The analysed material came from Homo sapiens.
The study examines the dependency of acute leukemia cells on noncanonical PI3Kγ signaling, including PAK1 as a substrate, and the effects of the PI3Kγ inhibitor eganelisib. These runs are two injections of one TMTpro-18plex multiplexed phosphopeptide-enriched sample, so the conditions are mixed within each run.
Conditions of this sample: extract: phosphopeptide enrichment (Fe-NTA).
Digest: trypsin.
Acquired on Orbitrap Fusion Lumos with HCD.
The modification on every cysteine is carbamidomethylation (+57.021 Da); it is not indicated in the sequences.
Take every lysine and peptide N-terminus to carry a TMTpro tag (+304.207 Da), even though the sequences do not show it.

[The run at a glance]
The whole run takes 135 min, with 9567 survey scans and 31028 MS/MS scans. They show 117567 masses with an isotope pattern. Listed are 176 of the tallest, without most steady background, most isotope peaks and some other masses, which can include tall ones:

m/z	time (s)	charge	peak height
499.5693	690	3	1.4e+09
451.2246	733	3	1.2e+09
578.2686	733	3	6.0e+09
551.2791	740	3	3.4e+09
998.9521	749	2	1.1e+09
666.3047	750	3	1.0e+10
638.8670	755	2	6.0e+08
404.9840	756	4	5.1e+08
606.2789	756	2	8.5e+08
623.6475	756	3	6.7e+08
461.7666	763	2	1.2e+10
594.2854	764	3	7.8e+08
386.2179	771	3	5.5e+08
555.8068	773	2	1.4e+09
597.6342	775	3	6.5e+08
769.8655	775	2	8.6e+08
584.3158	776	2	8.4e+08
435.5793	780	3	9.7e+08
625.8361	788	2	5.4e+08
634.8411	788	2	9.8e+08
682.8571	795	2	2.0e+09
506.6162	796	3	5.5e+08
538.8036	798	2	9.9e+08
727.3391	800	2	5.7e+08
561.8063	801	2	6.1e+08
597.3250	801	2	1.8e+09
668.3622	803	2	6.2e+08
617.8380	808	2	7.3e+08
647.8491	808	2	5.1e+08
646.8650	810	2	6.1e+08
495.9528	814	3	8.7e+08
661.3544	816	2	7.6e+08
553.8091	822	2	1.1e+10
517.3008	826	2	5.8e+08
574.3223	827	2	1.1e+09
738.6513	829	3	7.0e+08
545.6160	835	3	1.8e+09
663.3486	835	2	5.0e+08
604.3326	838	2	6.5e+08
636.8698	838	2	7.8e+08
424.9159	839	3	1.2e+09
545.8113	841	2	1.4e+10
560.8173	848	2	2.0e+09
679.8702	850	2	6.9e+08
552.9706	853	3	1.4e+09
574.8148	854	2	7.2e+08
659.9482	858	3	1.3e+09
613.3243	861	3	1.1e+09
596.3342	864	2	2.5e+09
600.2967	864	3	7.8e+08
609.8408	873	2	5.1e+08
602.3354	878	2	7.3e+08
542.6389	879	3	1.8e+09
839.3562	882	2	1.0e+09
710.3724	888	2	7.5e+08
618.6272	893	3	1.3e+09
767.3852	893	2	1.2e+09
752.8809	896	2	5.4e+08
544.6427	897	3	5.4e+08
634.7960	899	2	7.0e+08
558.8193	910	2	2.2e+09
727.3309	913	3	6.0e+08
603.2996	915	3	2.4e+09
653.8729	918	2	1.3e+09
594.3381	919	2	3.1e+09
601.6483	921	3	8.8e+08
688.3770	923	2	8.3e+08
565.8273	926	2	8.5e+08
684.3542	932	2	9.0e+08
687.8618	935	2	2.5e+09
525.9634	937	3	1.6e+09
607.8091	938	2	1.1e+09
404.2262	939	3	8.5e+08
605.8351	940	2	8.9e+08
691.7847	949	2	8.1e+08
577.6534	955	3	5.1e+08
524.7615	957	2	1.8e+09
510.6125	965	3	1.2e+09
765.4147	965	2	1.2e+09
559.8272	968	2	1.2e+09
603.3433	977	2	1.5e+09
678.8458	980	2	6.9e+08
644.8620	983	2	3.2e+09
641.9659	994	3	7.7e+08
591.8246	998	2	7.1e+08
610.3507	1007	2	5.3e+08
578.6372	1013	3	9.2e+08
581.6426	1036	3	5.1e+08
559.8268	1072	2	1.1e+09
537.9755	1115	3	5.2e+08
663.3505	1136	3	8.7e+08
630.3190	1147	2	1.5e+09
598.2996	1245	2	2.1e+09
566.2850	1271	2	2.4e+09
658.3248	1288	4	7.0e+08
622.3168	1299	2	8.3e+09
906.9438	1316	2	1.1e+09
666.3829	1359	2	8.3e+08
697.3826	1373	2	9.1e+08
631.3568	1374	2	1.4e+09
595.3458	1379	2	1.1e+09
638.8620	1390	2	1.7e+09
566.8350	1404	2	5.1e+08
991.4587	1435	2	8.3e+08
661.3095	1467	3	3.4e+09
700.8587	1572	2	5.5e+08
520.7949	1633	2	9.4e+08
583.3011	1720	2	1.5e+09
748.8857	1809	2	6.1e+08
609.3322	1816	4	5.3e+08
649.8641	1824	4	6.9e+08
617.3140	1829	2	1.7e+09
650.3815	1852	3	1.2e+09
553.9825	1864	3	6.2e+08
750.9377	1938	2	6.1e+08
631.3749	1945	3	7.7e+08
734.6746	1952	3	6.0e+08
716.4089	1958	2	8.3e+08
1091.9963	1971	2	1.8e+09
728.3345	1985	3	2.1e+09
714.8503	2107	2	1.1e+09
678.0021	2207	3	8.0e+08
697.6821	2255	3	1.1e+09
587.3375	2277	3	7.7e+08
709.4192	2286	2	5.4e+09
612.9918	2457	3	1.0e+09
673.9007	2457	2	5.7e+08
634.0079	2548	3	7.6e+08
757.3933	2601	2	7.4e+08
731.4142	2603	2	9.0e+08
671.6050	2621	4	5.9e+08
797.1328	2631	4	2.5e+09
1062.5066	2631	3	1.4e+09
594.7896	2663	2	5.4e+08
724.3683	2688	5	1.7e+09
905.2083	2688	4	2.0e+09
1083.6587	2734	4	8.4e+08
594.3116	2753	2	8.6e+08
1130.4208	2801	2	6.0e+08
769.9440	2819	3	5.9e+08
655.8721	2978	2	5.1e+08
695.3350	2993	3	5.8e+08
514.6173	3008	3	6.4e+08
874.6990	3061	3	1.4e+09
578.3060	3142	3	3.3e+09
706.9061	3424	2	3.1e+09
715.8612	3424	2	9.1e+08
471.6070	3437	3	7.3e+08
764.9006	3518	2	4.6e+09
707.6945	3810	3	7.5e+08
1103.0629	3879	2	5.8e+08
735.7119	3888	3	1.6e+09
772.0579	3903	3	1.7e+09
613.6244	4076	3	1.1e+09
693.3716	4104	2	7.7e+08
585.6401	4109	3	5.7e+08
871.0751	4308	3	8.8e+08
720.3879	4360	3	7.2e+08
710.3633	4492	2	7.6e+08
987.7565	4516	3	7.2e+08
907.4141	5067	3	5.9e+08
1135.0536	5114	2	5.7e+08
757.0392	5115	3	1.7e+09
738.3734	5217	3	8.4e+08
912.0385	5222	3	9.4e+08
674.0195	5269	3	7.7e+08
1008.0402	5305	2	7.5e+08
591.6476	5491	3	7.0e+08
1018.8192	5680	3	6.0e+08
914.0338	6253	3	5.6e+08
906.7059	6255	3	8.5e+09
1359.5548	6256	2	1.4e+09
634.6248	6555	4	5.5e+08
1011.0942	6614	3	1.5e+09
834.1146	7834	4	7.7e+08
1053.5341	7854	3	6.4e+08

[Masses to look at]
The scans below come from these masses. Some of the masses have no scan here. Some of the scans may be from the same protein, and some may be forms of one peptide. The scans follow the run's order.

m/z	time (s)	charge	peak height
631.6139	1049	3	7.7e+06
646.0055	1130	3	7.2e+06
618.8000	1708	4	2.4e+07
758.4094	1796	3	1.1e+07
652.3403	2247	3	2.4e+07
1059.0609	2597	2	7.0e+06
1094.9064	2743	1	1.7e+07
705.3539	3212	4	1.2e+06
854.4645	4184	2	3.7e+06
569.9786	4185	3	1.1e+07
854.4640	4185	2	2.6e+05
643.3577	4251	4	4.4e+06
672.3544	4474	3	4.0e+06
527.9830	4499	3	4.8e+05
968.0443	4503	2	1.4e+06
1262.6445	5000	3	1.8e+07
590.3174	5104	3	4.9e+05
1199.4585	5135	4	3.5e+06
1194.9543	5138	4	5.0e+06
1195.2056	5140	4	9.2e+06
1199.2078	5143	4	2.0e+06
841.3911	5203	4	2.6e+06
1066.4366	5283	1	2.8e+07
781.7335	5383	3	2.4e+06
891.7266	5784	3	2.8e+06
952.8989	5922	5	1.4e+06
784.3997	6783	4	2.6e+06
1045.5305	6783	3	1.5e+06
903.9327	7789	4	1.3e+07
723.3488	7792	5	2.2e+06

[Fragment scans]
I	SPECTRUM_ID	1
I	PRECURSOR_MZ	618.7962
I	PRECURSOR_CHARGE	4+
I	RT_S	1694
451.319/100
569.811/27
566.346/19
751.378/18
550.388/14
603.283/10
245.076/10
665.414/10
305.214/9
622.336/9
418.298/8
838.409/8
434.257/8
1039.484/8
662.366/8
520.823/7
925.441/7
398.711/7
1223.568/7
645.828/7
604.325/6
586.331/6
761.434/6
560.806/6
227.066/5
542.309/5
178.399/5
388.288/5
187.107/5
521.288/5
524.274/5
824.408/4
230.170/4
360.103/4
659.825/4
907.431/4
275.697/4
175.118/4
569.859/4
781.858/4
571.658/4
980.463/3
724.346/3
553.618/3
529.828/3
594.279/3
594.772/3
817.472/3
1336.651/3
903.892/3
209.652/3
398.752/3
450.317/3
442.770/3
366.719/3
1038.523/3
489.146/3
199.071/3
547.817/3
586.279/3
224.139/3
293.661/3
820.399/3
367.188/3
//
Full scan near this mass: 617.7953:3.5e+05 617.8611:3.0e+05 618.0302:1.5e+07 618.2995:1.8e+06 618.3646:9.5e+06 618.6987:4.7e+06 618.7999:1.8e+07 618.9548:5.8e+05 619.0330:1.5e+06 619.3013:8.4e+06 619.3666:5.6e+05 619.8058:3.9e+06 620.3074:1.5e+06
Sequences that fit:
- ESTESSNT[Phospho]TIEDEDVK [about even]
- ESTESSNTT[Phospho]IEDEDVK [about even]
From: Calcium/calmodulin-dependent protein kinase type II subunit delta (CAMK2D, Q13557)
Ions assigned, taking the likeliest candidate: 227.066 -> ED-H2O internal; 245.076 -> ED internal; 275.697 -> y2++; 305.214 -> tag ion; 360.103 -> DED internal; 434.257 -> b1; 451.319 -> y1; 489.146 -> EDED internal; 521.288 -> b2; 550.388 -> y2; 604.325 -> b3-H2O; 622.336 -> b3; 665.414 -> y3; 751.378 -> b4; 820.399 -> b5-H2O; 838.409 -> b5; 907.431 -> b6-H2O; 925.441 -> b6; 1038.523 -> y6; 1039.484 -> b7; 1223.568 -> b9-H3PO4; 1336.651 -> b10-H3PO4

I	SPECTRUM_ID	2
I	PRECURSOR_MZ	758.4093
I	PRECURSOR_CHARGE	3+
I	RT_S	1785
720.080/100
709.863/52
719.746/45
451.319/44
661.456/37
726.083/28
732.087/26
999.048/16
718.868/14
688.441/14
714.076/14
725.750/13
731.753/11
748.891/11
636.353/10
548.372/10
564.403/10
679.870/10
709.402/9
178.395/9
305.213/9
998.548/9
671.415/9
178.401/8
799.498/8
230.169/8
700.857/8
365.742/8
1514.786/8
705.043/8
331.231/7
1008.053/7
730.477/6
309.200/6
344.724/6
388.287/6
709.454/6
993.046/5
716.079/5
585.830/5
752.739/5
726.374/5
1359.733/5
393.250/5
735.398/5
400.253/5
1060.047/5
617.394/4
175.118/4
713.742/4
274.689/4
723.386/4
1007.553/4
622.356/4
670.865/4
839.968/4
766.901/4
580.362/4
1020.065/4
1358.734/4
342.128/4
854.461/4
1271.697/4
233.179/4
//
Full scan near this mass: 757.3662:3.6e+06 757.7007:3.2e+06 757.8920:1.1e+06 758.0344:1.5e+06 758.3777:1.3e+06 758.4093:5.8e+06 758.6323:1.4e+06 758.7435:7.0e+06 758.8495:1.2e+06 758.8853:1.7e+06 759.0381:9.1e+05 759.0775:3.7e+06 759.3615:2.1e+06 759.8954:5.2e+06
Sequences that fit:
- RINPPSSGGTSSS[Phospho]PIK [almost certain]
From: POU domain, class 2, transcription factor 1 (POU2F1, P14859)
Ions assigned: 305.213 -> tag ion; 331.231 -> y3++; 344.724 -> b3++; 365.742 -> y4-H3PO4++; 393.250 -> b4++; 451.319 -> y1; 564.403 -> y2; 585.830 -> b9++; 636.353 -> b10++; 661.456 -> y3; 670.865 -> b11-H2O++; 671.415 -> b3-NH3; 679.870 -> b11++; 688.441 -> b3; 723.386 -> b12++; 725.750 -> parent-H3PO4+++; 726.083 -> parent-H3PO4+++ iso1; 730.477 -> y4-H3PO4; 752.739 -> parent-NH3+++; 1271.697 -> b10; 1358.734 -> b11; 1359.733 -> b11 iso1; 1514.786 -> b13-H3PO4

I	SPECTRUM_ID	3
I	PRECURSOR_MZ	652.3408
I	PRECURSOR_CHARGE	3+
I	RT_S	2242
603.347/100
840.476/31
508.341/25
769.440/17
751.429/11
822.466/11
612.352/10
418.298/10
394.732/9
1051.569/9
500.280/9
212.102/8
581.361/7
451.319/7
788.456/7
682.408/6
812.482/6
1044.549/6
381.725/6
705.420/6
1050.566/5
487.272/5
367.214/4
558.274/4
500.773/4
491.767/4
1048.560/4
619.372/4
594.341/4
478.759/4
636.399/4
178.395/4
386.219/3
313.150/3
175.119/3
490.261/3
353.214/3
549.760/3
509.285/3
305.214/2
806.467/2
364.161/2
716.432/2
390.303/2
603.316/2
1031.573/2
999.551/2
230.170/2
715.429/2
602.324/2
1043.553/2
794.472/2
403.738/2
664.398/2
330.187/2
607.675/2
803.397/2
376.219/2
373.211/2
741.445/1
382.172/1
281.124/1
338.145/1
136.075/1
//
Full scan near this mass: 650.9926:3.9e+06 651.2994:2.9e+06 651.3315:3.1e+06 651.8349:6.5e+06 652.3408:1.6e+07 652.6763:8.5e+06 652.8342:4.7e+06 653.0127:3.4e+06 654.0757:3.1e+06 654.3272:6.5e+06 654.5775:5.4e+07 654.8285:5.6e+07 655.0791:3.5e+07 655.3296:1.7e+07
Sequences that fit:
- LYTSAPNTS[Phospho]QGK [almost certain]
From: Deoxynucleotidyltransferase terminal-interacting protein 2 (DNTTIP2, Q5QJE6)
Ions assigned: 136.075 -> imm Y; 212.102 -> PN internal; 305.214 -> tag ion; 313.150 -> PNT internal; 353.214 -> y4-H3PO4++; 390.303 -> a1; 403.738 -> y5-H3PO4++; 418.298 -> b1; 451.319 -> y1; 508.341 -> y2; 509.285 -> y7-H3PO4++; 549.760 -> y7-NH3++; 558.274 -> y7++; 581.361 -> b2; 619.372 -> y3-NH3; 636.399 -> y3; 664.398 -> b3-H2O; 682.408 -> b3; 705.420 -> y4-H3PO4; 741.445 -> a4; 751.429 -> b4-H2O; 769.440 -> b4; 803.397 -> y4; 806.467 -> y5-H3PO4; 812.482 -> a5; 822.466 -> b5-H2O; 840.476 -> b5; 1051.569 -> b7

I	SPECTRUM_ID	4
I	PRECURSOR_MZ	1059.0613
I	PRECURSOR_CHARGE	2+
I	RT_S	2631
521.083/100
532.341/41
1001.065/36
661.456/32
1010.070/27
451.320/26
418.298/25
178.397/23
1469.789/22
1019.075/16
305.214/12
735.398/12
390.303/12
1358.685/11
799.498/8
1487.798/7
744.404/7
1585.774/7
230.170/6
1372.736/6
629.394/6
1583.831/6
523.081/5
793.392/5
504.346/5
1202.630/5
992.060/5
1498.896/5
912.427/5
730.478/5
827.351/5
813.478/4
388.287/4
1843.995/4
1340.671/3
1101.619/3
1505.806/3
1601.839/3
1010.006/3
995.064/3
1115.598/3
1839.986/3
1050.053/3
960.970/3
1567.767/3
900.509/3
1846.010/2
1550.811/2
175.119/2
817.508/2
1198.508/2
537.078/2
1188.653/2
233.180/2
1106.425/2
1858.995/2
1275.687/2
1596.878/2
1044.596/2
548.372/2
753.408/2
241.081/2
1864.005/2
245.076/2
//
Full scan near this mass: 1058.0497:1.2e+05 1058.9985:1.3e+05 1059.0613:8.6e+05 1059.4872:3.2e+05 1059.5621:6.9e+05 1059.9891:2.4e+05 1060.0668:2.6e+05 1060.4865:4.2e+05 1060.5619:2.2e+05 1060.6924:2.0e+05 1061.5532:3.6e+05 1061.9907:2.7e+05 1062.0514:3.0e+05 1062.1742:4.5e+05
Relative to scan 2, this peptide measures about 156.10 Da lighter. Recurring here: that scan's y1 and y3. Shifted by that mass: scan 2's b3 to 532.341 (b2 here), b10 to 1115.598 (b9 here), b11 to 1202.630 (b10 here).
Sequences that fit:
- INPPSSGGTSSS[Phospho]PIK [highly likely]
From: POU domain, class 2, transcription factor 1 (POU2F1, P14859)
Ions assigned: 305.214 -> tag ion; 390.303 -> a1; 418.298 -> b1; 451.320 -> y1; 504.346 -> a2; 532.341 -> b2; 629.394 -> b3; 661.456 -> y3; 730.478 -> y4-H3PO4; 744.404 -> y13-H3PO4++; 793.392 -> y13++; 813.478 -> b5; 817.508 -> y5-H3PO4; 900.509 -> b6; 1010.070 -> parent-H3PO4++; 1050.053 -> parent-H2O++; 1115.598 -> b9; 1202.630 -> b10; 1358.685 -> b12-H3PO4; 1487.798 -> y13-H3PO4; 1567.767 -> y13-H2O; 1585.774 -> y13; 1601.839 -> y14-H3PO4

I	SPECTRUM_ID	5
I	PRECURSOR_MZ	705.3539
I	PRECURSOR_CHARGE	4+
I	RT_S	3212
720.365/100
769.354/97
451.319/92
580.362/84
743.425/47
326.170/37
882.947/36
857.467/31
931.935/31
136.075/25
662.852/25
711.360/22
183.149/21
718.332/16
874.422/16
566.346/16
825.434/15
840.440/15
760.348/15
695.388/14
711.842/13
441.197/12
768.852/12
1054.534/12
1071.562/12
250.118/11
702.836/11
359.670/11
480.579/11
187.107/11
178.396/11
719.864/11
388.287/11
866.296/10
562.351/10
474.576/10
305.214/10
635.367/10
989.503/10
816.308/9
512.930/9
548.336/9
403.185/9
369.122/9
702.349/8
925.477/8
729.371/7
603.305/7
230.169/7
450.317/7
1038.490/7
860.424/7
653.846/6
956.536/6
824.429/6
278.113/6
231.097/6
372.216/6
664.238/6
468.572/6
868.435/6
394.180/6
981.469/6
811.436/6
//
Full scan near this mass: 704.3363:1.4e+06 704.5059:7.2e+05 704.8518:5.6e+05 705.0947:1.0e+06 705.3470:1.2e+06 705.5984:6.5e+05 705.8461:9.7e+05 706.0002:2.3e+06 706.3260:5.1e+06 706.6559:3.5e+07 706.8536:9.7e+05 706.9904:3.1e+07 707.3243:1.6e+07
Sequences that fit:
- GGS[Phospho]DDSSKDPIDVNYEK [almost certain]
From: Poly [ADP-ribose] polymerase 1 (PARP1, P09874)
Ions assigned: 136.075 -> imm Y; 250.118 -> NY-CO internal; 278.113 -> NY internal; 305.214 -> tag ion; 326.170 -> DPI internal; 372.216 -> y3++; 441.197 -> DPID internal; 451.319 -> y1; 548.336 -> KD internal; 562.351 -> y2-H2O; 580.362 -> y2; 603.305 -> b4-H3PO4; 635.367 -> SKD internal; 662.852 -> b8-H3PO4++; 702.349 -> PIDVNY internal; 702.836 -> b8-H2O++; 711.842 -> b8++; 718.332 -> b5-H3PO4; 720.365 -> b9-H3PO4++; 743.425 -> y3; 760.348 -> b9-H2O++; 769.354 -> b9++; 816.308 -> b5; 825.434 -> b11-H3PO4++; 840.440 -> y4-NH3; 857.467 -> y4; 874.422 -> b11++; 882.947 -> b12-H3PO4++; 931.935 -> b12++; 956.536 -> y5; 981.469 -> b13++; 989.503 -> b14-H3PO4++; 1038.490 -> b14++; 1054.534 -> y6-NH3; 1071.562 -> y6

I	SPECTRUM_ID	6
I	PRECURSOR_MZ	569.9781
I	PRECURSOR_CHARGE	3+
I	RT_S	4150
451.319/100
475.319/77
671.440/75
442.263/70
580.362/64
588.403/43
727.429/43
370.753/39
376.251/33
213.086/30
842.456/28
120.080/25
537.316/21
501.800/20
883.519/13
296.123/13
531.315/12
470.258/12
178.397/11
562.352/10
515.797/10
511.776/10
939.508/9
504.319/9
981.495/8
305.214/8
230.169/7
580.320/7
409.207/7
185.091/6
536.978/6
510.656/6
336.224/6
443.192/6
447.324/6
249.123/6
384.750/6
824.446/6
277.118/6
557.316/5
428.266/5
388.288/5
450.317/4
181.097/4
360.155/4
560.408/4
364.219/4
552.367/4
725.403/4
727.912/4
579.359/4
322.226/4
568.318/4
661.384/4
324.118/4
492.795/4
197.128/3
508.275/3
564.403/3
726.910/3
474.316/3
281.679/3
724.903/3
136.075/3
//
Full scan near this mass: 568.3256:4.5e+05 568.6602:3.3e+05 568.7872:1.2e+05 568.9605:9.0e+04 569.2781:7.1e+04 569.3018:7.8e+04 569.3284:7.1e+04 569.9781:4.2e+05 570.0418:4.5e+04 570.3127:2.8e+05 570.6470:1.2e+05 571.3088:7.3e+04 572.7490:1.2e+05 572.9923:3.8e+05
Sequences that fit:
- AVIT[Phospho]PDFEK [almost certain]
From: Deoxynucleotidyltransferase terminal-interacting protein 2 (DNTTIP2, Q5QJE6)
Ions assigned: 120.080 -> imm F; 185.091 -> PD-CO internal; 213.086 -> PD internal; 249.123 -> FE-CO internal; 277.118 -> FE internal; 281.679 -> y2-H2O++; 305.214 -> tag ion; 360.155 -> PDF internal; 364.219 -> y3++; 376.251 -> b1; 447.324 -> a2; 451.319 -> y1; 470.258 -> y5++; 475.319 -> b2; 511.776 -> y6-H3PO4++; 537.316 -> parent-H3PO4+++; 560.408 -> a3; 562.352 -> y2-H2O; 568.318 -> y7-H3PO4++; 580.362 -> y2; 588.403 -> b3; 671.440 -> b4-H3PO4; 727.429 -> y3; 824.446 -> y4-H2O; 842.456 -> y4; 883.519 -> b6-H3PO4; 939.508 -> y5; 981.495 -> b6

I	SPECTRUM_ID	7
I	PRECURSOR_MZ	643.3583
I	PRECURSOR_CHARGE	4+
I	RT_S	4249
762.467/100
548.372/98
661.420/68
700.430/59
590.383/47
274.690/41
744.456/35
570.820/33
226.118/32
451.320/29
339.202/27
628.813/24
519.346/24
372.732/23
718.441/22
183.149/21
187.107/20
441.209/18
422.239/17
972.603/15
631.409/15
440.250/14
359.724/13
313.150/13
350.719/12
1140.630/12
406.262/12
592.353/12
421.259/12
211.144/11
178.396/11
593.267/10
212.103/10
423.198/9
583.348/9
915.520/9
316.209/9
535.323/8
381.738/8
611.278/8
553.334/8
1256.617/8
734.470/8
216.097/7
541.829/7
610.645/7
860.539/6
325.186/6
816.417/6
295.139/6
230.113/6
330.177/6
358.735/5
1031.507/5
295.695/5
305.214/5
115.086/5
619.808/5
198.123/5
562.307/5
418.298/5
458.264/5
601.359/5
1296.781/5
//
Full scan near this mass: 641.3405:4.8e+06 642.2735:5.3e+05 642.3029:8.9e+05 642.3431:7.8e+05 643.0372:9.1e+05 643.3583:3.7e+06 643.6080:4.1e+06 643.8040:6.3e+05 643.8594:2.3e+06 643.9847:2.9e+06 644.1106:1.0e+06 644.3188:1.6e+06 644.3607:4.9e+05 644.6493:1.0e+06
Sequences that fit:
- TIAATPIQTLPQSQST[Phospho]PK [almost certain]
From: POU domain, class 2, transcription factor 1 (POU2F1, P14859)
Ions assigned: 183.149 -> PI-CO internal; 198.123 -> PQ-CO internal; 211.144 -> PI internal; 212.103 -> QT-H2O internal; 216.097 -> QS internal; 226.118 -> PQ internal; 230.113 -> QT internal; 274.690 -> y2++; 295.139 -> PQS-H2O internal; 305.214 -> tag ion; 313.150 -> PQS internal; 316.209 -> y3-H3PO4++; 339.202 -> PIQ internal; 359.724 -> y4-H3PO4++; 406.262 -> b1; 440.250 -> TPIQ internal; 441.209 -> PQSQ internal; 451.320 -> y1; 519.346 -> b2; 548.372 -> y2; 553.334 -> PIQTL internal; 590.383 -> b3; 619.808 -> y8-H2O++; 628.813 -> y8++; 631.409 -> y3-H3PO4; 661.420 -> b4; 718.441 -> y4-H3PO4; 734.470 -> a5; 744.456 -> b5-H2O; 762.467 -> b5; 816.417 -> y4; 972.603 -> b7; 1031.507 -> y6; 1256.617 -> y8; 1296.781 -> b10-H2O

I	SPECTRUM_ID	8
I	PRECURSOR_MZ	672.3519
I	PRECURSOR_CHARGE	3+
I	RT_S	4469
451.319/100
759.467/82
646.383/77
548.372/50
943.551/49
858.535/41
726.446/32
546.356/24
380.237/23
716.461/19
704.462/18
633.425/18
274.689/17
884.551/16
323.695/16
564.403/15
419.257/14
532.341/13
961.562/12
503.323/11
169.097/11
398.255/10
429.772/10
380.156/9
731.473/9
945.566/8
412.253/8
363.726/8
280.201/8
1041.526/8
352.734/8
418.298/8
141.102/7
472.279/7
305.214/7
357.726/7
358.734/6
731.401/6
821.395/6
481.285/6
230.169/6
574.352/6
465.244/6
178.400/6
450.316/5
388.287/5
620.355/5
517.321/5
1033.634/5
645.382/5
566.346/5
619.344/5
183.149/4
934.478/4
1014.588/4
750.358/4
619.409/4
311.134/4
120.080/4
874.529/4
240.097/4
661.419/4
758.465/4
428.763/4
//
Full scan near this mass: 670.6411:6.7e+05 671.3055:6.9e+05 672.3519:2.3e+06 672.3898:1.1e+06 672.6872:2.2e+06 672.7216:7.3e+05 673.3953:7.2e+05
Sequences that fit:
- NLNLVSS[Phospho]TAS[Phospho]IK [more likely than not]
- NLNLVSST[Phospho]AS[Phospho]IK [less likely]
From: Rho GTPase-activating protein 35 (ARHGAP35, Q9NRY4)
Ions assigned, taking the likeliest candidate: 305.214 -> tag ion; 352.734 -> y4-H3PO4++; 419.257 -> b1; 451.319 -> y1; 532.341 -> b2; 564.403 -> y2; 633.425 -> y3-H3PO4; 646.383 -> b3; 704.462 -> y4-H3PO4; 731.401 -> y3; 731.473 -> a4; 759.467 -> b4; 858.535 -> b5; 945.566 -> b6; 1014.588 -> b7-H3PO4

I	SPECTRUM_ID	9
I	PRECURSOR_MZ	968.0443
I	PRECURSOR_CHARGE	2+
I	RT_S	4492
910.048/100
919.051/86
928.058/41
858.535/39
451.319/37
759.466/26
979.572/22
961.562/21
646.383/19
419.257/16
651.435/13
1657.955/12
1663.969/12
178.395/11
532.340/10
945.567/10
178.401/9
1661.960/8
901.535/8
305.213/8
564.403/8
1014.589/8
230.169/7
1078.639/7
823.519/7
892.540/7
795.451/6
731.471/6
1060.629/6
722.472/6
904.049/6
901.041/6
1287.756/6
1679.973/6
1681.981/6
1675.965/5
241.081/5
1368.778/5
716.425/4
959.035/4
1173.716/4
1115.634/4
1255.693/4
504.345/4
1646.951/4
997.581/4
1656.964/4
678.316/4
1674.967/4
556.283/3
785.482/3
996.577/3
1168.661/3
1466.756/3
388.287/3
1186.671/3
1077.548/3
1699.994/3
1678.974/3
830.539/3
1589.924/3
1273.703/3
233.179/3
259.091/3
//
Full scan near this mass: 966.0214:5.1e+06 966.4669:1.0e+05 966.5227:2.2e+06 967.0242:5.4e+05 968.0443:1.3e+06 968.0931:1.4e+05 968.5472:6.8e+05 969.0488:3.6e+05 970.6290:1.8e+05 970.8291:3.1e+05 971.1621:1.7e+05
Sequences that fit:
- NLNLVSS[Phospho]TASIK [almost certain]
From: Rho GTPase-activating protein 35 (ARHGAP35, Q9NRY4)
Ions assigned: 305.213 -> tag ion; 419.257 -> b1; 451.319 -> y1; 504.345 -> a2; 532.340 -> b2; 564.403 -> y2; 646.383 -> b3; 651.435 -> y3; 722.472 -> y4; 731.471 -> a4; 759.466 -> b4; 823.519 -> y5; 830.539 -> a5; 858.535 -> b5; 892.540 -> y6-H3PO4; 919.051 -> parent-H3PO4++; 945.567 -> b6; 959.035 -> parent-H2O++; 979.572 -> y7-H3PO4; 1014.589 -> b7-H3PO4; 1077.548 -> y7; 1078.639 -> y8-H3PO4; 1115.634 -> b8-H3PO4; 1186.671 -> b9-H3PO4; 1273.703 -> b10-H3PO4; 1466.756 -> b11-H2O

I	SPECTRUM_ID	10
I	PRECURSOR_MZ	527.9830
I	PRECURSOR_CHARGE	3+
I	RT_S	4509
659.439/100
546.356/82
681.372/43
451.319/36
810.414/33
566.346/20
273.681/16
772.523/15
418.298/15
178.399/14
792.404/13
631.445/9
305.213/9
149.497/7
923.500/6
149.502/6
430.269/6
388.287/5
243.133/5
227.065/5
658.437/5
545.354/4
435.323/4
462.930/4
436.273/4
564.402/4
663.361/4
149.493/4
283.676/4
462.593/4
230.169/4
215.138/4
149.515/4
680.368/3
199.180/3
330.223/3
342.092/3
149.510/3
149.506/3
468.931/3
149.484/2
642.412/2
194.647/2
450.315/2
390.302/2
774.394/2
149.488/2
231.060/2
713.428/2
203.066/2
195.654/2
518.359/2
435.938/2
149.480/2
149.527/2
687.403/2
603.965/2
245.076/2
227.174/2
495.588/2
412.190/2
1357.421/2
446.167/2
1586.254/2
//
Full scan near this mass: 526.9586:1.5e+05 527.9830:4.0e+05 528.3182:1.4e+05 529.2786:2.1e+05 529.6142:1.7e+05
Sequences that fit:
- LQLLEDDK [almost certain]
From: Poly [ADP-ribose] polymerase 1 (PARP1, P09874)
Ions assigned: 199.180 -> LL-CO internal; 203.066 -> DD-CO internal; 215.138 -> LE-CO internal; 227.065 -> ED-H2O internal; 227.174 -> LL internal; 231.060 -> DD internal; 243.133 -> LE internal; 245.076 -> ED internal; 283.676 -> y2++; 305.213 -> tag ion; 390.302 -> a1; 418.298 -> b1; 451.319 -> y1; 518.359 -> a2; 546.356 -> b2; 566.346 -> y2; 631.445 -> a3; 642.412 -> b3-NH3; 659.439 -> b3; 663.361 -> y3-H2O; 681.372 -> y3; 772.523 -> b4; 792.404 -> y4-H2O; 810.414 -> y4; 923.500 -> y5

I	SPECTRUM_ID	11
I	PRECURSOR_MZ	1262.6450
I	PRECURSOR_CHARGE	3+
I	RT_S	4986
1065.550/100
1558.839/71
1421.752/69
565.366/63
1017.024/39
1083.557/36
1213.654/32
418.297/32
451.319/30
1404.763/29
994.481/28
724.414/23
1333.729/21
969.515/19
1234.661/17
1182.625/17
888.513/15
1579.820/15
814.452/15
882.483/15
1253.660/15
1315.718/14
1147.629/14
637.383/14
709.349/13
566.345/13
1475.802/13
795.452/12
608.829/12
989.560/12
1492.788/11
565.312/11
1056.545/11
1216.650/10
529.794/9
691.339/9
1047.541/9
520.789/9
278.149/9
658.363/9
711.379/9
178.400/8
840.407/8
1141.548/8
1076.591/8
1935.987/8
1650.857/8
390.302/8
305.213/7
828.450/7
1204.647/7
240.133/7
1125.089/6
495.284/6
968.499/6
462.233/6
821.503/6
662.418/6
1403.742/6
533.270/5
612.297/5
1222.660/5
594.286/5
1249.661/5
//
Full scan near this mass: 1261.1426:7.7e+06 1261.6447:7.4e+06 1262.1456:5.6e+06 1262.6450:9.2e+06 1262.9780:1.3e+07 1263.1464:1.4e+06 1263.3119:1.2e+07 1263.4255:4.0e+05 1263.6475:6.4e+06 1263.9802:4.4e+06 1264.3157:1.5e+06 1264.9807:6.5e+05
Sequences that fit:
- IFPPETSASVAAT[Phospho]PPPSTASAPAAVNSSASADK [almost certain]
From: Poly [ADP-ribose] polymerase 1 (PARP1, P09874)
Ions assigned: 240.133 -> APA internal; 305.213 -> tag ion; 390.302 -> a1; 418.297 -> b1; 451.319 -> y1; 565.366 -> b2; 566.345 -> y2; 637.383 -> y3; 662.418 -> b3; 711.379 -> y12++; 724.414 -> y4; 795.452 -> y5; 882.483 -> y6; 888.513 -> b5; 968.499 -> y18++; 969.515 -> y7; 989.560 -> b6; 1017.024 -> y19++; 1056.545 -> y20-H2O++; 1065.550 -> y20++; 1076.591 -> b7; 1083.557 -> y8; 1147.629 -> b8; 1182.625 -> y9; 1216.650 -> b9-H2O; 1234.661 -> b9; 1253.660 -> y10; 1315.718 -> b10-H2O; 1333.729 -> b10; 1403.742 -> y12-H2O; 1404.763 -> b11; 1421.752 -> y12; 1475.802 -> b12; 1492.788 -> y13; 1558.839 -> b13-H3PO4; 1579.820 -> y14; 1650.857 -> y15; 1935.987 -> y18

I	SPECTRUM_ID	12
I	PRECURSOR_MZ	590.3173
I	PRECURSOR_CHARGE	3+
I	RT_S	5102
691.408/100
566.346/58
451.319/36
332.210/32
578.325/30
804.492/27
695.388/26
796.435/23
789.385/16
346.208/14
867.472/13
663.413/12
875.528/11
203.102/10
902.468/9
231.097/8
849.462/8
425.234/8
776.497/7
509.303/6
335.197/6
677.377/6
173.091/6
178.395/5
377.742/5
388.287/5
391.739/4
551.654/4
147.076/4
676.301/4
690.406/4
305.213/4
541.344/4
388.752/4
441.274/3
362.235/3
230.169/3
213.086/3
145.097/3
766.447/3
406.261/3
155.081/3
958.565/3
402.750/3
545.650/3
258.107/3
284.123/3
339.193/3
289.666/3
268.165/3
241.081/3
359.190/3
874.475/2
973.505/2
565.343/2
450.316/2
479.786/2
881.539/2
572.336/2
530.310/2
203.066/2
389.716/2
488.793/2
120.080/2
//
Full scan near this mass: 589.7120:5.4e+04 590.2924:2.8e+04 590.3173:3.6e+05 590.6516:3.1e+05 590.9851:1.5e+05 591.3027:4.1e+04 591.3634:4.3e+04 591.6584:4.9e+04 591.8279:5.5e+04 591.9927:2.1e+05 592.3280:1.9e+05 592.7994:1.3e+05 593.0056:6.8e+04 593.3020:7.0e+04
Sequences that fit:
- GFS[Phospho]LLATEDK [almost certain]
From: Poly [ADP-ribose] polymerase 1 (PARP1, P09874)
Ions assigned: 120.080 -> imm F; 145.097 -> AT-CO internal; 155.081 -> AT-H2O internal; 173.091 -> AT internal; 203.102 -> TE-CO internal; 213.086 -> TE-H2O internal; 231.097 -> TE internal; 305.213 -> tag ion; 339.193 -> y3-H2O++; 362.235 -> b1; 389.716 -> y4-H2O++; 425.234 -> y5-H2O++; 451.319 -> y1; 509.303 -> b2; 566.346 -> y2; 578.325 -> b3-H3PO4; 676.301 -> b3; 677.377 -> y3-H2O; 691.408 -> b4-H3PO4; 695.388 -> y3; 789.385 -> b4; 796.435 -> y4; 804.492 -> b5-H3PO4; 849.462 -> y5-H2O; 867.472 -> y5; 874.475 -> a5; 875.528 -> b6-H3PO4; 902.468 -> b5; 973.505 -> b6

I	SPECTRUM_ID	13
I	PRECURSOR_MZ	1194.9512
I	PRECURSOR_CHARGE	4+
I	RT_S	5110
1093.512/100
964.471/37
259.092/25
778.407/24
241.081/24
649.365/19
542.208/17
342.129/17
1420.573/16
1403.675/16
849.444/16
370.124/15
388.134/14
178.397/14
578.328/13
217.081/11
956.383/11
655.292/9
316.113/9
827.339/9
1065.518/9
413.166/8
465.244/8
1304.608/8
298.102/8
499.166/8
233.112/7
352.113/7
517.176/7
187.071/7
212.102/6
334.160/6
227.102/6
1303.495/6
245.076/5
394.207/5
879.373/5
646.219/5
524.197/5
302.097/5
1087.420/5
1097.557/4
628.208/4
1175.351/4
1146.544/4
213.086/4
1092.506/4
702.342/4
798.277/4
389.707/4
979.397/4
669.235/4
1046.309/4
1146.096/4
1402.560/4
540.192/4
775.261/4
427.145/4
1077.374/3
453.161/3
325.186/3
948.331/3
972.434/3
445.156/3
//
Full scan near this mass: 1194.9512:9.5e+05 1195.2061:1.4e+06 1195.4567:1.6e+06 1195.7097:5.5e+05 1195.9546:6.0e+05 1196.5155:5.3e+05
Sequences that fit:
- CLAEADEPNVT[Phospho]S[Phospho]EEEEEEEEEEEGEPEDAELGDEMTDV [highly likely]
From: Protein-lysine N-trimethyltransferase SMYD5 (SMYD5, Q6GMV2)
Ions assigned: 187.071 -> AD internal; 212.102 -> PN internal; 217.081 -> TD internal; 227.102 -> EP internal; 233.112 -> y2; 241.081 -> EE-H2O internal; 245.076 -> DE internal; 259.092 -> EE internal; 298.102 -> EAD-H2O internal; 302.097 -> GDE internal; 316.113 -> EAD internal; 334.160 -> y3; 342.129 -> DEP internal; 370.124 -> EEE-H2O internal; 388.134 -> EEE internal; 413.166 -> ADEP internal; 445.156 -> EADE internal; 465.244 -> b1; 517.176 -> EEEE internal; 542.208 -> PEDAE internal; 578.328 -> b2; 649.365 -> b3; 655.292 -> PEDAEL internal; 778.407 -> b4; 849.444 -> b5; 879.373 -> y8; 964.471 -> b6; 1065.518 -> a7; 1093.512 -> b7; 1304.608 -> b9; 1402.560 -> y13-H2O; 1403.675 -> b10; 1420.573 -> y13

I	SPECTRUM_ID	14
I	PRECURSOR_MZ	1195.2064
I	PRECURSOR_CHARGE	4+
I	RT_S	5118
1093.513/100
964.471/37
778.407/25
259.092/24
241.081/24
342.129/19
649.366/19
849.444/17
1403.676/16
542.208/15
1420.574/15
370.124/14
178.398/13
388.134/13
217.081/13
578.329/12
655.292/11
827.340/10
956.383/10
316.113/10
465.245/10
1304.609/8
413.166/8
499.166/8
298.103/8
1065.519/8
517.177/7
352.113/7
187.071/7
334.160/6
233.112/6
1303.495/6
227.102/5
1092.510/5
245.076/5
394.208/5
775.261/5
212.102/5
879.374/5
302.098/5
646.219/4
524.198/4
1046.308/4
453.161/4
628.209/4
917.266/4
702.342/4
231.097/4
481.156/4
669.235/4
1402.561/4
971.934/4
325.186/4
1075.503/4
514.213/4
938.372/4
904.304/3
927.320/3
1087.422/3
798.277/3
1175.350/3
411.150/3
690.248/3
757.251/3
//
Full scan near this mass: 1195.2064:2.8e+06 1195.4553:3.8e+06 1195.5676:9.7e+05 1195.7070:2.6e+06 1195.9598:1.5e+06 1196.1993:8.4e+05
Sequences that fit:
- CLAEADEPNVT[Phospho]S[Phospho]EEEEEEEEEEEGEPEDAELGDEMTDV as its M+1 isotope [highly likely]
From: Protein-lysine N-trimethyltransferase SMYD5 (SMYD5, Q6GMV2)
Ions assigned: 187.071 -> AD internal; 212.102 -> PN internal; 217.081 -> TD internal; 227.102 -> EP internal; 231.097 -> EE-CO internal; 233.112 -> y2; 241.081 -> EE-H2O internal; 245.076 -> DE internal; 259.092 -> EE internal; 298.103 -> EAD-H2O internal; 302.098 -> GDE internal; 316.113 -> EAD internal; 334.160 -> y3; 342.129 -> DEP internal; 370.124 -> EEE-H2O internal; 388.134 -> EEE internal; 413.166 -> ADEP internal; 465.245 -> b1; 517.177 -> EEEE internal; 542.208 -> PEDAE internal; 578.329 -> b2; 649.366 -> b3; 655.292 -> PEDAEL internal; 778.407 -> b4; 849.444 -> b5; 879.374 -> y8; 964.471 -> b6; 1065.519 -> a7; 1075.503 -> b7-H2O; 1093.513 -> b7; 1304.609 -> b9; 1402.561 -> y13-H2O; 1403.676 -> b10; 1420.574 -> y13

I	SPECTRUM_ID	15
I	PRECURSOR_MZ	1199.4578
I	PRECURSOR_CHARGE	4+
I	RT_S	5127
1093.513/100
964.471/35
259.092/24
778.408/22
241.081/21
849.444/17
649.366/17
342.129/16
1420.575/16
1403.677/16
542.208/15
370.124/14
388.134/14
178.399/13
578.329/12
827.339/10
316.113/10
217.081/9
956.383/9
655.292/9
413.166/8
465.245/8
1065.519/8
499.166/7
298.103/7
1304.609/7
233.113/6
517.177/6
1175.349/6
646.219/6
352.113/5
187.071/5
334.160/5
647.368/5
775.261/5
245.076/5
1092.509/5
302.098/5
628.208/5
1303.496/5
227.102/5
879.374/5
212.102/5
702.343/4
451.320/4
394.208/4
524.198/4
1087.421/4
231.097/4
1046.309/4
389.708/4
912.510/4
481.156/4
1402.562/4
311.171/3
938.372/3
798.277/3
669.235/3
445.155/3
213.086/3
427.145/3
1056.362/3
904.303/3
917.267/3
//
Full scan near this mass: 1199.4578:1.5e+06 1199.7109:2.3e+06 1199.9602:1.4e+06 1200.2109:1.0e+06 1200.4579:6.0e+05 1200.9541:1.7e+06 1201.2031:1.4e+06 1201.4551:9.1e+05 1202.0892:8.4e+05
Sequences that fit:
- CLAEADEPNVT[Phospho]S[Phospho]EEEEEEEEEEEGEPEDAELGDEM[Oxidation]TDV as its M+2 isotope [more likely than not]
- CLAEADEPNVTS[Phospho]EEEEEEEEEEEGEPEDAELGDEM[Oxidation]T[Phospho]DV as its M+2 isotope [less likely]
From: Protein-lysine N-trimethyltransferase SMYD5 (SMYD5, Q6GMV2)
Ions assigned, taking the likeliest candidate: 187.071 -> AD internal; 212.102 -> PN internal; 217.081 -> TD internal; 227.102 -> EP internal; 231.097 -> EE-CO internal; 233.113 -> y2; 241.081 -> EE-H2O internal; 245.076 -> DE internal; 259.092 -> EE internal; 298.103 -> EAD-H2O internal; 302.098 -> GDE internal; 311.171 -> PNV internal; 316.113 -> EAD internal; 334.160 -> y3; 342.129 -> DEP internal; 370.124 -> EEE-H2O internal; 388.134 -> EEE internal; 413.166 -> ADEP internal; 445.155 -> EADE internal; 465.245 -> b1; 517.177 -> EEEE internal; 542.208 -> PEDAE internal; 578.329 -> b2; 649.366 -> b3; 655.292 -> PEDAEL internal; 778.408 -> b4; 849.444 -> b5; 964.471 -> b6; 1065.519 -> a7; 1093.513 -> b7; 1304.609 -> b9; 1403.677 -> b10

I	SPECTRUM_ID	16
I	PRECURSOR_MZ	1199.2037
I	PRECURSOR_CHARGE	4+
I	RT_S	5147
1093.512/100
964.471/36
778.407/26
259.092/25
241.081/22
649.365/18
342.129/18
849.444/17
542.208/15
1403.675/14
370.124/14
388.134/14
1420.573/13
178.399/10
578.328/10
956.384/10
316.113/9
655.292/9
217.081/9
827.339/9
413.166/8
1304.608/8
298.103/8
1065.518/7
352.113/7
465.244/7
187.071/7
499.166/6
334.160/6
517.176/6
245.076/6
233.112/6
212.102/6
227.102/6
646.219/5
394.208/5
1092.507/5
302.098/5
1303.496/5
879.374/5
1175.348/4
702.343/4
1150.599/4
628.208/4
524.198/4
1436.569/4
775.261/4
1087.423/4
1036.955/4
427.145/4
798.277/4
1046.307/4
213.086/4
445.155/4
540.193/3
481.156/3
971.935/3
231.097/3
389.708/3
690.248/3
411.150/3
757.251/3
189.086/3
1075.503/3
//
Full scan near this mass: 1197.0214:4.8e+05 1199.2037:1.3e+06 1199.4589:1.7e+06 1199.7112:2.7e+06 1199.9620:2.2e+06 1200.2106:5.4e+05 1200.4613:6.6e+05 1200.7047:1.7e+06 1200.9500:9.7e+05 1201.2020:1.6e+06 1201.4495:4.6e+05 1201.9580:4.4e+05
Sequences that fit:
- CLAEADEPNVT[Phospho]S[Phospho]EEEEEEEEEEEGEPEDAELGDEM[Oxidation]TDV as its M+1 isotope [highly likely]
From: Protein-lysine N-trimethyltransferase SMYD5 (SMYD5, Q6GMV2)
Ions assigned: 187.071 -> AD internal; 189.086 -> TD-CO internal; 212.102 -> PN internal; 217.081 -> TD internal; 227.102 -> EP internal; 231.097 -> EE-CO internal; 233.112 -> y2; 241.081 -> EE-H2O internal; 245.076 -> DE internal; 259.092 -> EE internal; 298.103 -> EAD-H2O internal; 302.098 -> GDE internal; 316.113 -> EAD internal; 334.160 -> y3; 342.129 -> DEP internal; 370.124 -> EEE-H2O internal; 388.134 -> EEE internal; 413.166 -> ADEP internal; 445.155 -> EADE internal; 465.244 -> b1; 517.176 -> EEEE internal; 542.208 -> PEDAE internal; 578.328 -> b2; 649.365 -> b3; 655.292 -> PEDAEL internal; 778.407 -> b4; 849.444 -> b5; 964.471 -> b6; 1065.518 -> a7; 1075.503 -> b7-H2O; 1093.512 -> b7; 1304.608 -> b9; 1403.675 -> b10; 1436.569 -> y13

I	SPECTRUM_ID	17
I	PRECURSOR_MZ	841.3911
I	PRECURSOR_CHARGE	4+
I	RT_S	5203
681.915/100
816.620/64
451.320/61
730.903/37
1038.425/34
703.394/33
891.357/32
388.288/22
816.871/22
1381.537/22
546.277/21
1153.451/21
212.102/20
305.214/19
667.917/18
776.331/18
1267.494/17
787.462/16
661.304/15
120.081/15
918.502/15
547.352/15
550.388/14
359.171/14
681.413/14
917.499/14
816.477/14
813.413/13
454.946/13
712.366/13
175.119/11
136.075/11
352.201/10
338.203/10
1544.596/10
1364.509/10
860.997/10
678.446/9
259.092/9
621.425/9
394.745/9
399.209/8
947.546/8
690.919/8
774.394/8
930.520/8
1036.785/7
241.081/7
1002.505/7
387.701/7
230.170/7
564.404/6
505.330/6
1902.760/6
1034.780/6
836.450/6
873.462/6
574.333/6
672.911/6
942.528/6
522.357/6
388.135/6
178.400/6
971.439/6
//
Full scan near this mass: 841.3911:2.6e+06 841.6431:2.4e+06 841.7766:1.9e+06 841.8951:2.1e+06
Sequences that fit:
- SLS[Phospho]EINKPNFYNNDFDDDFSHR [highly likely]
- S[Phospho]LSEINKPNFYNNDFDDDFSHR [less likely]
From: Deoxynucleotidyltransferase terminal-interacting protein 2 (DNTTIP2, Q5QJE6)
Ions assigned, taking the likeliest candidate: 120.081 -> imm F; 136.075 -> imm Y; 175.119 -> y1; 212.102 -> PN internal; 305.214 -> tag ion; 359.171 -> PNF internal; 399.209 -> y3; 505.330 -> b2; 546.277 -> y4; 547.352 -> NK internal; 661.304 -> y5; 681.915 -> b7-H3PO4++; 703.394 -> b4-H3PO4; 730.903 -> b7++; 776.331 -> y6; 787.462 -> b9-H3PO4++; 816.477 -> b5-H3PO4; 836.450 -> b9++; 860.997 -> b10-H3PO4++; 891.357 -> y7; 930.520 -> b6-H3PO4; 942.528 -> b11-H3PO4++; 1038.425 -> y8; 1153.451 -> y9; 1267.494 -> y10; 1364.509 -> y11-NH3; 1381.537 -> y11; 1544.596 -> y12; 1902.760 -> y15

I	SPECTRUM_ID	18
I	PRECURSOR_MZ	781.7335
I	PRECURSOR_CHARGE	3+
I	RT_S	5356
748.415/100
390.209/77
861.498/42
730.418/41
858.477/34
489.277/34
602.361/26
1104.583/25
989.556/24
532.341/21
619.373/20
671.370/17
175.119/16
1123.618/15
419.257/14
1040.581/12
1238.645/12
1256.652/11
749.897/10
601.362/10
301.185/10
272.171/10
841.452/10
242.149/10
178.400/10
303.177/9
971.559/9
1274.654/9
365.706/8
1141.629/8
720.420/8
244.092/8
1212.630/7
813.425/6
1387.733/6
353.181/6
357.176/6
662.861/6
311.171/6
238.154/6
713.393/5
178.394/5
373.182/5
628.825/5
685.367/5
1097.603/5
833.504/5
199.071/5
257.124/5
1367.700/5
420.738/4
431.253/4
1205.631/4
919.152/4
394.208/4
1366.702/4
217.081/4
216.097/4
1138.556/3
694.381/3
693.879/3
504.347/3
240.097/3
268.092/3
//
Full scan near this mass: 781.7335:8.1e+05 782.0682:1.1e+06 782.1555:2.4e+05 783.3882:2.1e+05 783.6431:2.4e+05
Sequences that fit:
- NLSELQDTS[Phospho]LQQLVSQR [almost certain]
From: Deoxynucleotidyltransferase terminal-interacting protein 2 (DNTTIP2, Q5QJE6)
Ions assigned: 175.119 -> y1; 199.071 -> SE-H2O internal; 216.097 -> SQ internal; 217.081 -> SE internal; 242.149 -> LQ internal; 244.092 -> QD internal; 257.124 -> QQ internal; 303.177 -> y2; 357.176 -> LQD internal; 373.182 -> y3-NH3; 390.209 -> y3; 419.257 -> b1; 420.738 -> y7-H2O++; 489.277 -> y4; 504.347 -> a2; 532.341 -> b2; 601.362 -> b3-H2O; 602.361 -> y5; 619.373 -> b3; 713.393 -> y6-NH3; 720.420 -> a4; 730.418 -> y6; 748.415 -> b4; 833.504 -> a5; 841.452 -> y7-NH3; 858.477 -> y7; 861.498 -> b5; 971.559 -> y8; 989.556 -> b6; 1040.581 -> y9-H3PO4; 1104.583 -> b7; 1138.556 -> y9; 1141.629 -> y10-H3PO4; 1205.631 -> b8; 1256.652 -> y11-H3PO4; 1274.654 -> b9-H3PO4; 1387.733 -> b10-H3PO4

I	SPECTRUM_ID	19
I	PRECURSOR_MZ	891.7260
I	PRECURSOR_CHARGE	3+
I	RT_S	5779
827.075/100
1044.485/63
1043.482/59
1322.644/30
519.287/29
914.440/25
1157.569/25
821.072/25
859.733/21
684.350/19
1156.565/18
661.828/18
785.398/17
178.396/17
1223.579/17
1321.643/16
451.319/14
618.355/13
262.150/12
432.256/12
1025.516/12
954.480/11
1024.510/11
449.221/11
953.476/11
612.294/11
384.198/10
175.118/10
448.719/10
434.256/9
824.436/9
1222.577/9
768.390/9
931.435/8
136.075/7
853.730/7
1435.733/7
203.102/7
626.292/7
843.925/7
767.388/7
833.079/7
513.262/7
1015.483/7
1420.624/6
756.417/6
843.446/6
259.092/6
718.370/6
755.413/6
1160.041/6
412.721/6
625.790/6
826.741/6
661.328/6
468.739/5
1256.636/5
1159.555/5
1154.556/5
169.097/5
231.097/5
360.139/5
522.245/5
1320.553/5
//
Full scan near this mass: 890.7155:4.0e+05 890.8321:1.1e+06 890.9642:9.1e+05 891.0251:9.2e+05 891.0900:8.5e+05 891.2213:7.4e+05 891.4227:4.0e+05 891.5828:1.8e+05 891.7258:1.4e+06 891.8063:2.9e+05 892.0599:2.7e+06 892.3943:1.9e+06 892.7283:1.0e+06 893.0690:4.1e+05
Sequences that fit:
- ESYTEEIVS[Phospho]EAES[Phospho]HVSGISR [almost certain]
From: Deoxynucleotidyltransferase terminal-interacting protein 2 (DNTTIP2, Q5QJE6)
Ions assigned: 136.075 -> imm Y; 175.118 -> y1; 262.150 -> y2; 360.139 -> TEE internal; 412.721 -> y8-H3PO4++; 432.256 -> y4; 434.256 -> b1; 519.287 -> y5; 618.355 -> y6; 684.350 -> b3; 755.413 -> y7; 767.388 -> b4-H2O; 785.398 -> b4; 824.436 -> y8-H3PO4; 914.440 -> b5; 953.476 -> y9-H3PO4; 954.480 -> y9-H3PO4 iso1; 1015.483 -> a6; 1024.510 -> y10-H3PO4; 1025.516 -> y10-H3PO4 iso1; 1043.482 -> b6; 1044.485 -> b6 iso1; 1156.565 -> b7; 1157.569 -> b7 iso1; 1320.553 -> y12-H3PO4

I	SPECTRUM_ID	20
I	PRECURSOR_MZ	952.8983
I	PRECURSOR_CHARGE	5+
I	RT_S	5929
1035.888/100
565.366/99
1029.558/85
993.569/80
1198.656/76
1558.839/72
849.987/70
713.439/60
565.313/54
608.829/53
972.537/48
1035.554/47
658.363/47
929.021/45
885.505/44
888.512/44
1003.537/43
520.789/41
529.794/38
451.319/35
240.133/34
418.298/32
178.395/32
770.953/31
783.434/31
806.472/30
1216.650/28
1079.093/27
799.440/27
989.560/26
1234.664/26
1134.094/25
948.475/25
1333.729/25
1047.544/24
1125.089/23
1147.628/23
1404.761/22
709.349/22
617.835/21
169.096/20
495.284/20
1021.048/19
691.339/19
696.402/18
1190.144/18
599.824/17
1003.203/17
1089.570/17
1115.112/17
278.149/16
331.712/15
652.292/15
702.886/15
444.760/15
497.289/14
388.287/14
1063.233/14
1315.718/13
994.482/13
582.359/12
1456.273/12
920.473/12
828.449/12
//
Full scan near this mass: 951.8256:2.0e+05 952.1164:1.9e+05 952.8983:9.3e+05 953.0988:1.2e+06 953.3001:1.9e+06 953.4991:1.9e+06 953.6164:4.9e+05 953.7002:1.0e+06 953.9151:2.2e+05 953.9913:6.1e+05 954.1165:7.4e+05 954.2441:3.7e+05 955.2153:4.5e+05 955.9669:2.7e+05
Against scan 11, the neutral mass is about 974.54 Da heavier. Recurring here: that scan's b2, b5, b6, b8, b9, b10, b11 and y1. Moved by the same mass, divided by the ion's charge: that scan's y12++ to 1198.656 (y18++ here).
Sequences that fit:
- IFPPETSASVAAT[Phospho]PPPSTASAPAAVNSSASADKPLSNMK [highly likely]
From: Poly [ADP-ribose] polymerase 1 (PARP1, P09874)
Ions assigned: 169.096 -> AP internal; 240.133 -> APA internal; 418.298 -> b1; 451.319 -> y1; 497.289 -> y6++; 565.366 -> b2; 582.359 -> y2; 696.402 -> y3; 713.439 -> y7++; 770.953 -> y8++; 783.434 -> y4; 799.440 -> y18+++; 806.472 -> y9++; 849.987 -> y10++; 885.505 -> y11++; 888.512 -> b5; 929.021 -> y12++; 972.537 -> y13++; 989.560 -> b6; 993.569 -> y6; 1003.203 -> y25+++; 1003.537 -> y25+++ iso1; 1021.048 -> y14-NH3++; 1029.558 -> y14++; 1035.554 -> y26+++; 1035.888 -> y26+++ iso1; 1079.093 -> y15++; 1147.628 -> b8; 1190.144 -> y18-NH3++; 1198.656 -> y18++; 1216.650 -> b9-H2O; 1234.664 -> b9; 1315.718 -> b10-H2O; 1333.729 -> b10; 1404.761 -> b11; 1558.839 -> b13-H3PO4

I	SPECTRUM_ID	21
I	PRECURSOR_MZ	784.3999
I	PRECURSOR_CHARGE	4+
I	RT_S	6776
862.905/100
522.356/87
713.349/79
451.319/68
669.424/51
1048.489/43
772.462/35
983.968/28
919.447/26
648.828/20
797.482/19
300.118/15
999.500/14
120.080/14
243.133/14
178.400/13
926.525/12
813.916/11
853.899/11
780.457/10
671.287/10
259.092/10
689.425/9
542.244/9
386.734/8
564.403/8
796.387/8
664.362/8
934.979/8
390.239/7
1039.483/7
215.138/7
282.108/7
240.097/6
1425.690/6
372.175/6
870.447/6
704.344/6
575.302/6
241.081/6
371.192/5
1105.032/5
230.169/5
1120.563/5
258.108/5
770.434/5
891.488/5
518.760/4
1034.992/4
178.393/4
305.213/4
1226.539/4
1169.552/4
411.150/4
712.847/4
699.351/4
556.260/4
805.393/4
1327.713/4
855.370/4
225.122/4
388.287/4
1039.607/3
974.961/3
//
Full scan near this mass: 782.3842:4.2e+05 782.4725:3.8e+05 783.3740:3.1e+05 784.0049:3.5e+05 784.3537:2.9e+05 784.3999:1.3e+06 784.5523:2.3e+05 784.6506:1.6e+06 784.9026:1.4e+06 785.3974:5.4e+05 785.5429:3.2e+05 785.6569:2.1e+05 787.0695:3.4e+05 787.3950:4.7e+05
Sequences that fit:
- RIDT[Phospho]PSLEEPSDLEELEQFAK [almost certain]
From: POU domain, class 2, transcription factor 1 (POU2F1, P14859)
Ions assigned: 120.080 -> imm F; 215.138 -> LE-CO internal; 225.122 -> LE-H2O internal; 240.097 -> EQ-H2O internal; 241.081 -> EE-H2O internal; 243.133 -> LE internal; 258.108 -> EQ internal; 259.092 -> EE internal; 282.108 -> PSD-H2O internal; 300.118 -> PSD internal; 305.213 -> tag ion; 371.192 -> LEQ internal; 372.175 -> LEE internal; 386.734 -> b4-H3PO4++; 451.319 -> y1; 518.760 -> b6-H2O++; 522.356 -> y2; 542.244 -> PSDLE internal; 556.260 -> PSLEE internal; 575.302 -> b7-H2O++; 648.828 -> b8++; 664.362 -> b9-H3PO4++; 669.424 -> y3; 671.287 -> PSDLEE internal; 689.425 -> b3; 704.344 -> b9-H2O++; 713.349 -> b9++; 772.462 -> b4-H3PO4; 780.457 -> y4-NH3; 796.387 -> b11-H2O++; 797.482 -> y4; 805.393 -> b11++; 813.916 -> b12-H3PO4++; 853.899 -> b12-H2O++; 862.905 -> b12++; 870.447 -> b4; 919.447 -> b13++; 926.525 -> y5; 934.979 -> b14-H3PO4++; 974.961 -> b14-H2O++; 983.968 -> b14++; 999.500 -> b15-H3PO4++; 1039.483 -> b15-H2O++; 1039.607 -> y6; 1048.489 -> b15++; 1105.032 -> b16++; 1120.563 -> b17-H3PO4++; 1169.552 -> b17++; 1327.713 -> b9-H3PO4; 1425.690 -> b9

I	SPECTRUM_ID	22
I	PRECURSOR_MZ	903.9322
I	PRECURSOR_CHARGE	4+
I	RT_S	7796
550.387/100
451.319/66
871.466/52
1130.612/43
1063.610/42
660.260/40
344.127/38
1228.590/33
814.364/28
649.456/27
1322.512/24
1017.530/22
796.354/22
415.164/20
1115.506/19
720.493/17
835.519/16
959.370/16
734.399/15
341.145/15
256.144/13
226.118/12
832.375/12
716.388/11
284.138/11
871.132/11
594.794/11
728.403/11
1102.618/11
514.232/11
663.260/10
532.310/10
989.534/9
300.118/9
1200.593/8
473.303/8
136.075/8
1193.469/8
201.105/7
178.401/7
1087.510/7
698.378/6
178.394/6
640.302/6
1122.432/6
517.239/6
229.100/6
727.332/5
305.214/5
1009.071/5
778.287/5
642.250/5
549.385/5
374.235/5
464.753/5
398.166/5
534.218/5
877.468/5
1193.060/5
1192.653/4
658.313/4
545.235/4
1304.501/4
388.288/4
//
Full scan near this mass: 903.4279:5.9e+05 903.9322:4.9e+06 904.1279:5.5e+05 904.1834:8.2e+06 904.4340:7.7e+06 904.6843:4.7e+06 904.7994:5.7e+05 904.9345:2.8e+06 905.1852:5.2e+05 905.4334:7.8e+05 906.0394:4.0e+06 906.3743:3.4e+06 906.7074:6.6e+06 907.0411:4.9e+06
Sequences that fit:
- S[Phospho]VSSSPWLPQDGFDPSDYAEPMDAVVK [highly likely]
From: Rho GTPase-activating protein 35 (ARHGAP35, Q9NRY4)
Ions assigned: 136.075 -> imm Y; 201.105 -> PM-CO internal; 226.118 -> PQ internal; 229.100 -> PM internal; 256.144 -> PW-CO internal; 284.138 -> PW internal; 300.118 -> DPS internal; 305.214 -> tag ion; 341.145 -> PQD internal; 344.127 -> PMD internal; 398.166 -> PQDG internal; 415.164 -> PMDA internal; 451.319 -> y1; 473.303 -> b2-H3PO4; 514.232 -> PMDAV internal; 532.310 -> y7++; 534.218 -> PSDYA internal; 545.235 -> PQDGF internal; 550.387 -> y2; 640.302 -> b3-H2O; 649.456 -> y3; 658.313 -> b3; 660.260 -> PQDGFD internal; 663.260 -> PSDYAE internal; 720.493 -> y4; 727.332 -> b4-H2O; 734.399 -> b5-H3PO4; 814.364 -> b5-H2O; 832.375 -> b5; 835.519 -> y5; 1017.530 -> b7-H3PO4; 1063.610 -> y7; 1087.510 -> a7; 1115.506 -> b7; 1130.612 -> b8-H3PO4; 1192.653 -> y8; 1193.060 -> y19++; 1200.593 -> a8; 1228.590 -> b8

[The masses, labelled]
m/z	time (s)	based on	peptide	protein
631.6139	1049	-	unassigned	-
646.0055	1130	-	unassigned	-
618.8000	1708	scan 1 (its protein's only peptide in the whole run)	ESTESSNT[Phospho]TIEDEDVK (site uncertain)	CAMK2D (rests on one peptide)
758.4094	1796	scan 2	RINPPSSGGTSSS[Phospho]PIK	POU2F1
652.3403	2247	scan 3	LYTSAPNTS[Phospho]QGK	DNTTIP2
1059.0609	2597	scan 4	INPPSSGGTSSS[Phospho]PIK	POU2F1
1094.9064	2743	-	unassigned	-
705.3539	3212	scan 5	GGS[Phospho]DDSSKDPIDVNYEK	PARP1
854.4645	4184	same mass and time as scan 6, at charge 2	AVIT[Phospho]PDFEK	DNTTIP2
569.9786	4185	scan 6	AVIT[Phospho]PDFEK	DNTTIP2
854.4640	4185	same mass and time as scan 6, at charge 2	AVIT[Phospho]PDFEK	DNTTIP2
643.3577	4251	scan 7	TIAATPIQTLPQSQST[Phospho]PK	POU2F1
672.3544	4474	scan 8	NLNLVSS[Phospho]TAS[Phospho]IK (site uncertain)	ARHGAP35
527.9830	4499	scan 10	LQLLEDDK	PARP1
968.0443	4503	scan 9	NLNLVSS[Phospho]TASIK	ARHGAP35
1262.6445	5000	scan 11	IFPPETSASVAAT[Phospho]PPPSTASAPAAVNSSASADK	PARP1
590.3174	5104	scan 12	GFS[Phospho]LLATEDK	PARP1
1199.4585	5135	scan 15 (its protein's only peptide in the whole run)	CLAEADEPNVT[Phospho]S[Phospho]EEEEEEEEEEEGEPEDAELGDEM[Oxidation]TDV as its M+2 isotope (site uncertain)	SMYD5 (rests on one peptide)
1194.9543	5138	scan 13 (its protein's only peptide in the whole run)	CLAEADEPNVT[Phospho]S[Phospho]EEEEEEEEEEEGEPEDAELGDEMTDV	SMYD5 (rests on one peptide)
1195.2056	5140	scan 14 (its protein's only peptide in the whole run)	CLAEADEPNVT[Phospho]S[Phospho]EEEEEEEEEEEGEPEDAELGDEMTDV as its M+1 isotope	SMYD5 (rests on one peptide)
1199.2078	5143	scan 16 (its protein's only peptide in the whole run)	CLAEADEPNVT[Phospho]S[Phospho]EEEEEEEEEEEGEPEDAELGDEM[Oxidation]TDV as its M+1 isotope	SMYD5 (rests on one peptide)
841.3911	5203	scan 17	SLS[Phospho]EINKPNFYNNDFDDDFSHR (site uncertain)	DNTTIP2
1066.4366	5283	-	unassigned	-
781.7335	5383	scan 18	NLSELQDTS[Phospho]LQQLVSQR	DNTTIP2
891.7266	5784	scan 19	ESYTEEIVS[Phospho]EAES[Phospho]HVSGISR	DNTTIP2
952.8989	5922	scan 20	IFPPETSASVAAT[Phospho]PPPSTASAPAAVNSSASADKPLSNMK	PARP1
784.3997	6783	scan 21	RIDT[Phospho]PSLEEPSDLEELEQFAK	POU2F1
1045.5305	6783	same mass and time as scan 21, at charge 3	RIDT[Phospho]PSLEEPSDLEELEQFAK	POU2F1
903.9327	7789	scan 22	S[Phospho]VSSSPWLPQDGFDPSDYAEPMDAVVK	ARHGAP35
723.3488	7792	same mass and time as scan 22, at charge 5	S[Phospho]VSSSPWLPQDGFDPSDYAEPMDAVVK	ARHGAP35

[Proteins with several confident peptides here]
- Scans 2, 4, 7 and 21: 4 peptides of POU domain, class 2, transcription factor 1 (POU2F1, P14859). These scans cover residues 255-293 and 436-451 of its 743 residues.
- Scans 3, 6, 17, 18 and 19: 5 peptides of Deoxynucleotidyltransferase terminal-interacting protein 2 (DNTTIP2, Q5QJE6). These scans cover residues 133-152, 251-272, 322-338, 426-437 and 607-615 of its 756 residues.
- Scans 5, 10, 11, 12 and 20: 5 peptides of Poly [ADP-ribose] polymerase 1 (PARP1, P09874). These scans cover residues 183-192, 356-394, 572-579 and 780-796 of its 1014 residues.
- Scans 8, 9 and 22: 2 peptides of Rho GTPase-activating protein 35 (ARHGAP35, Q9NRY4). These scans cover residues 764-775 and 1070-1096 of its 1499 residues.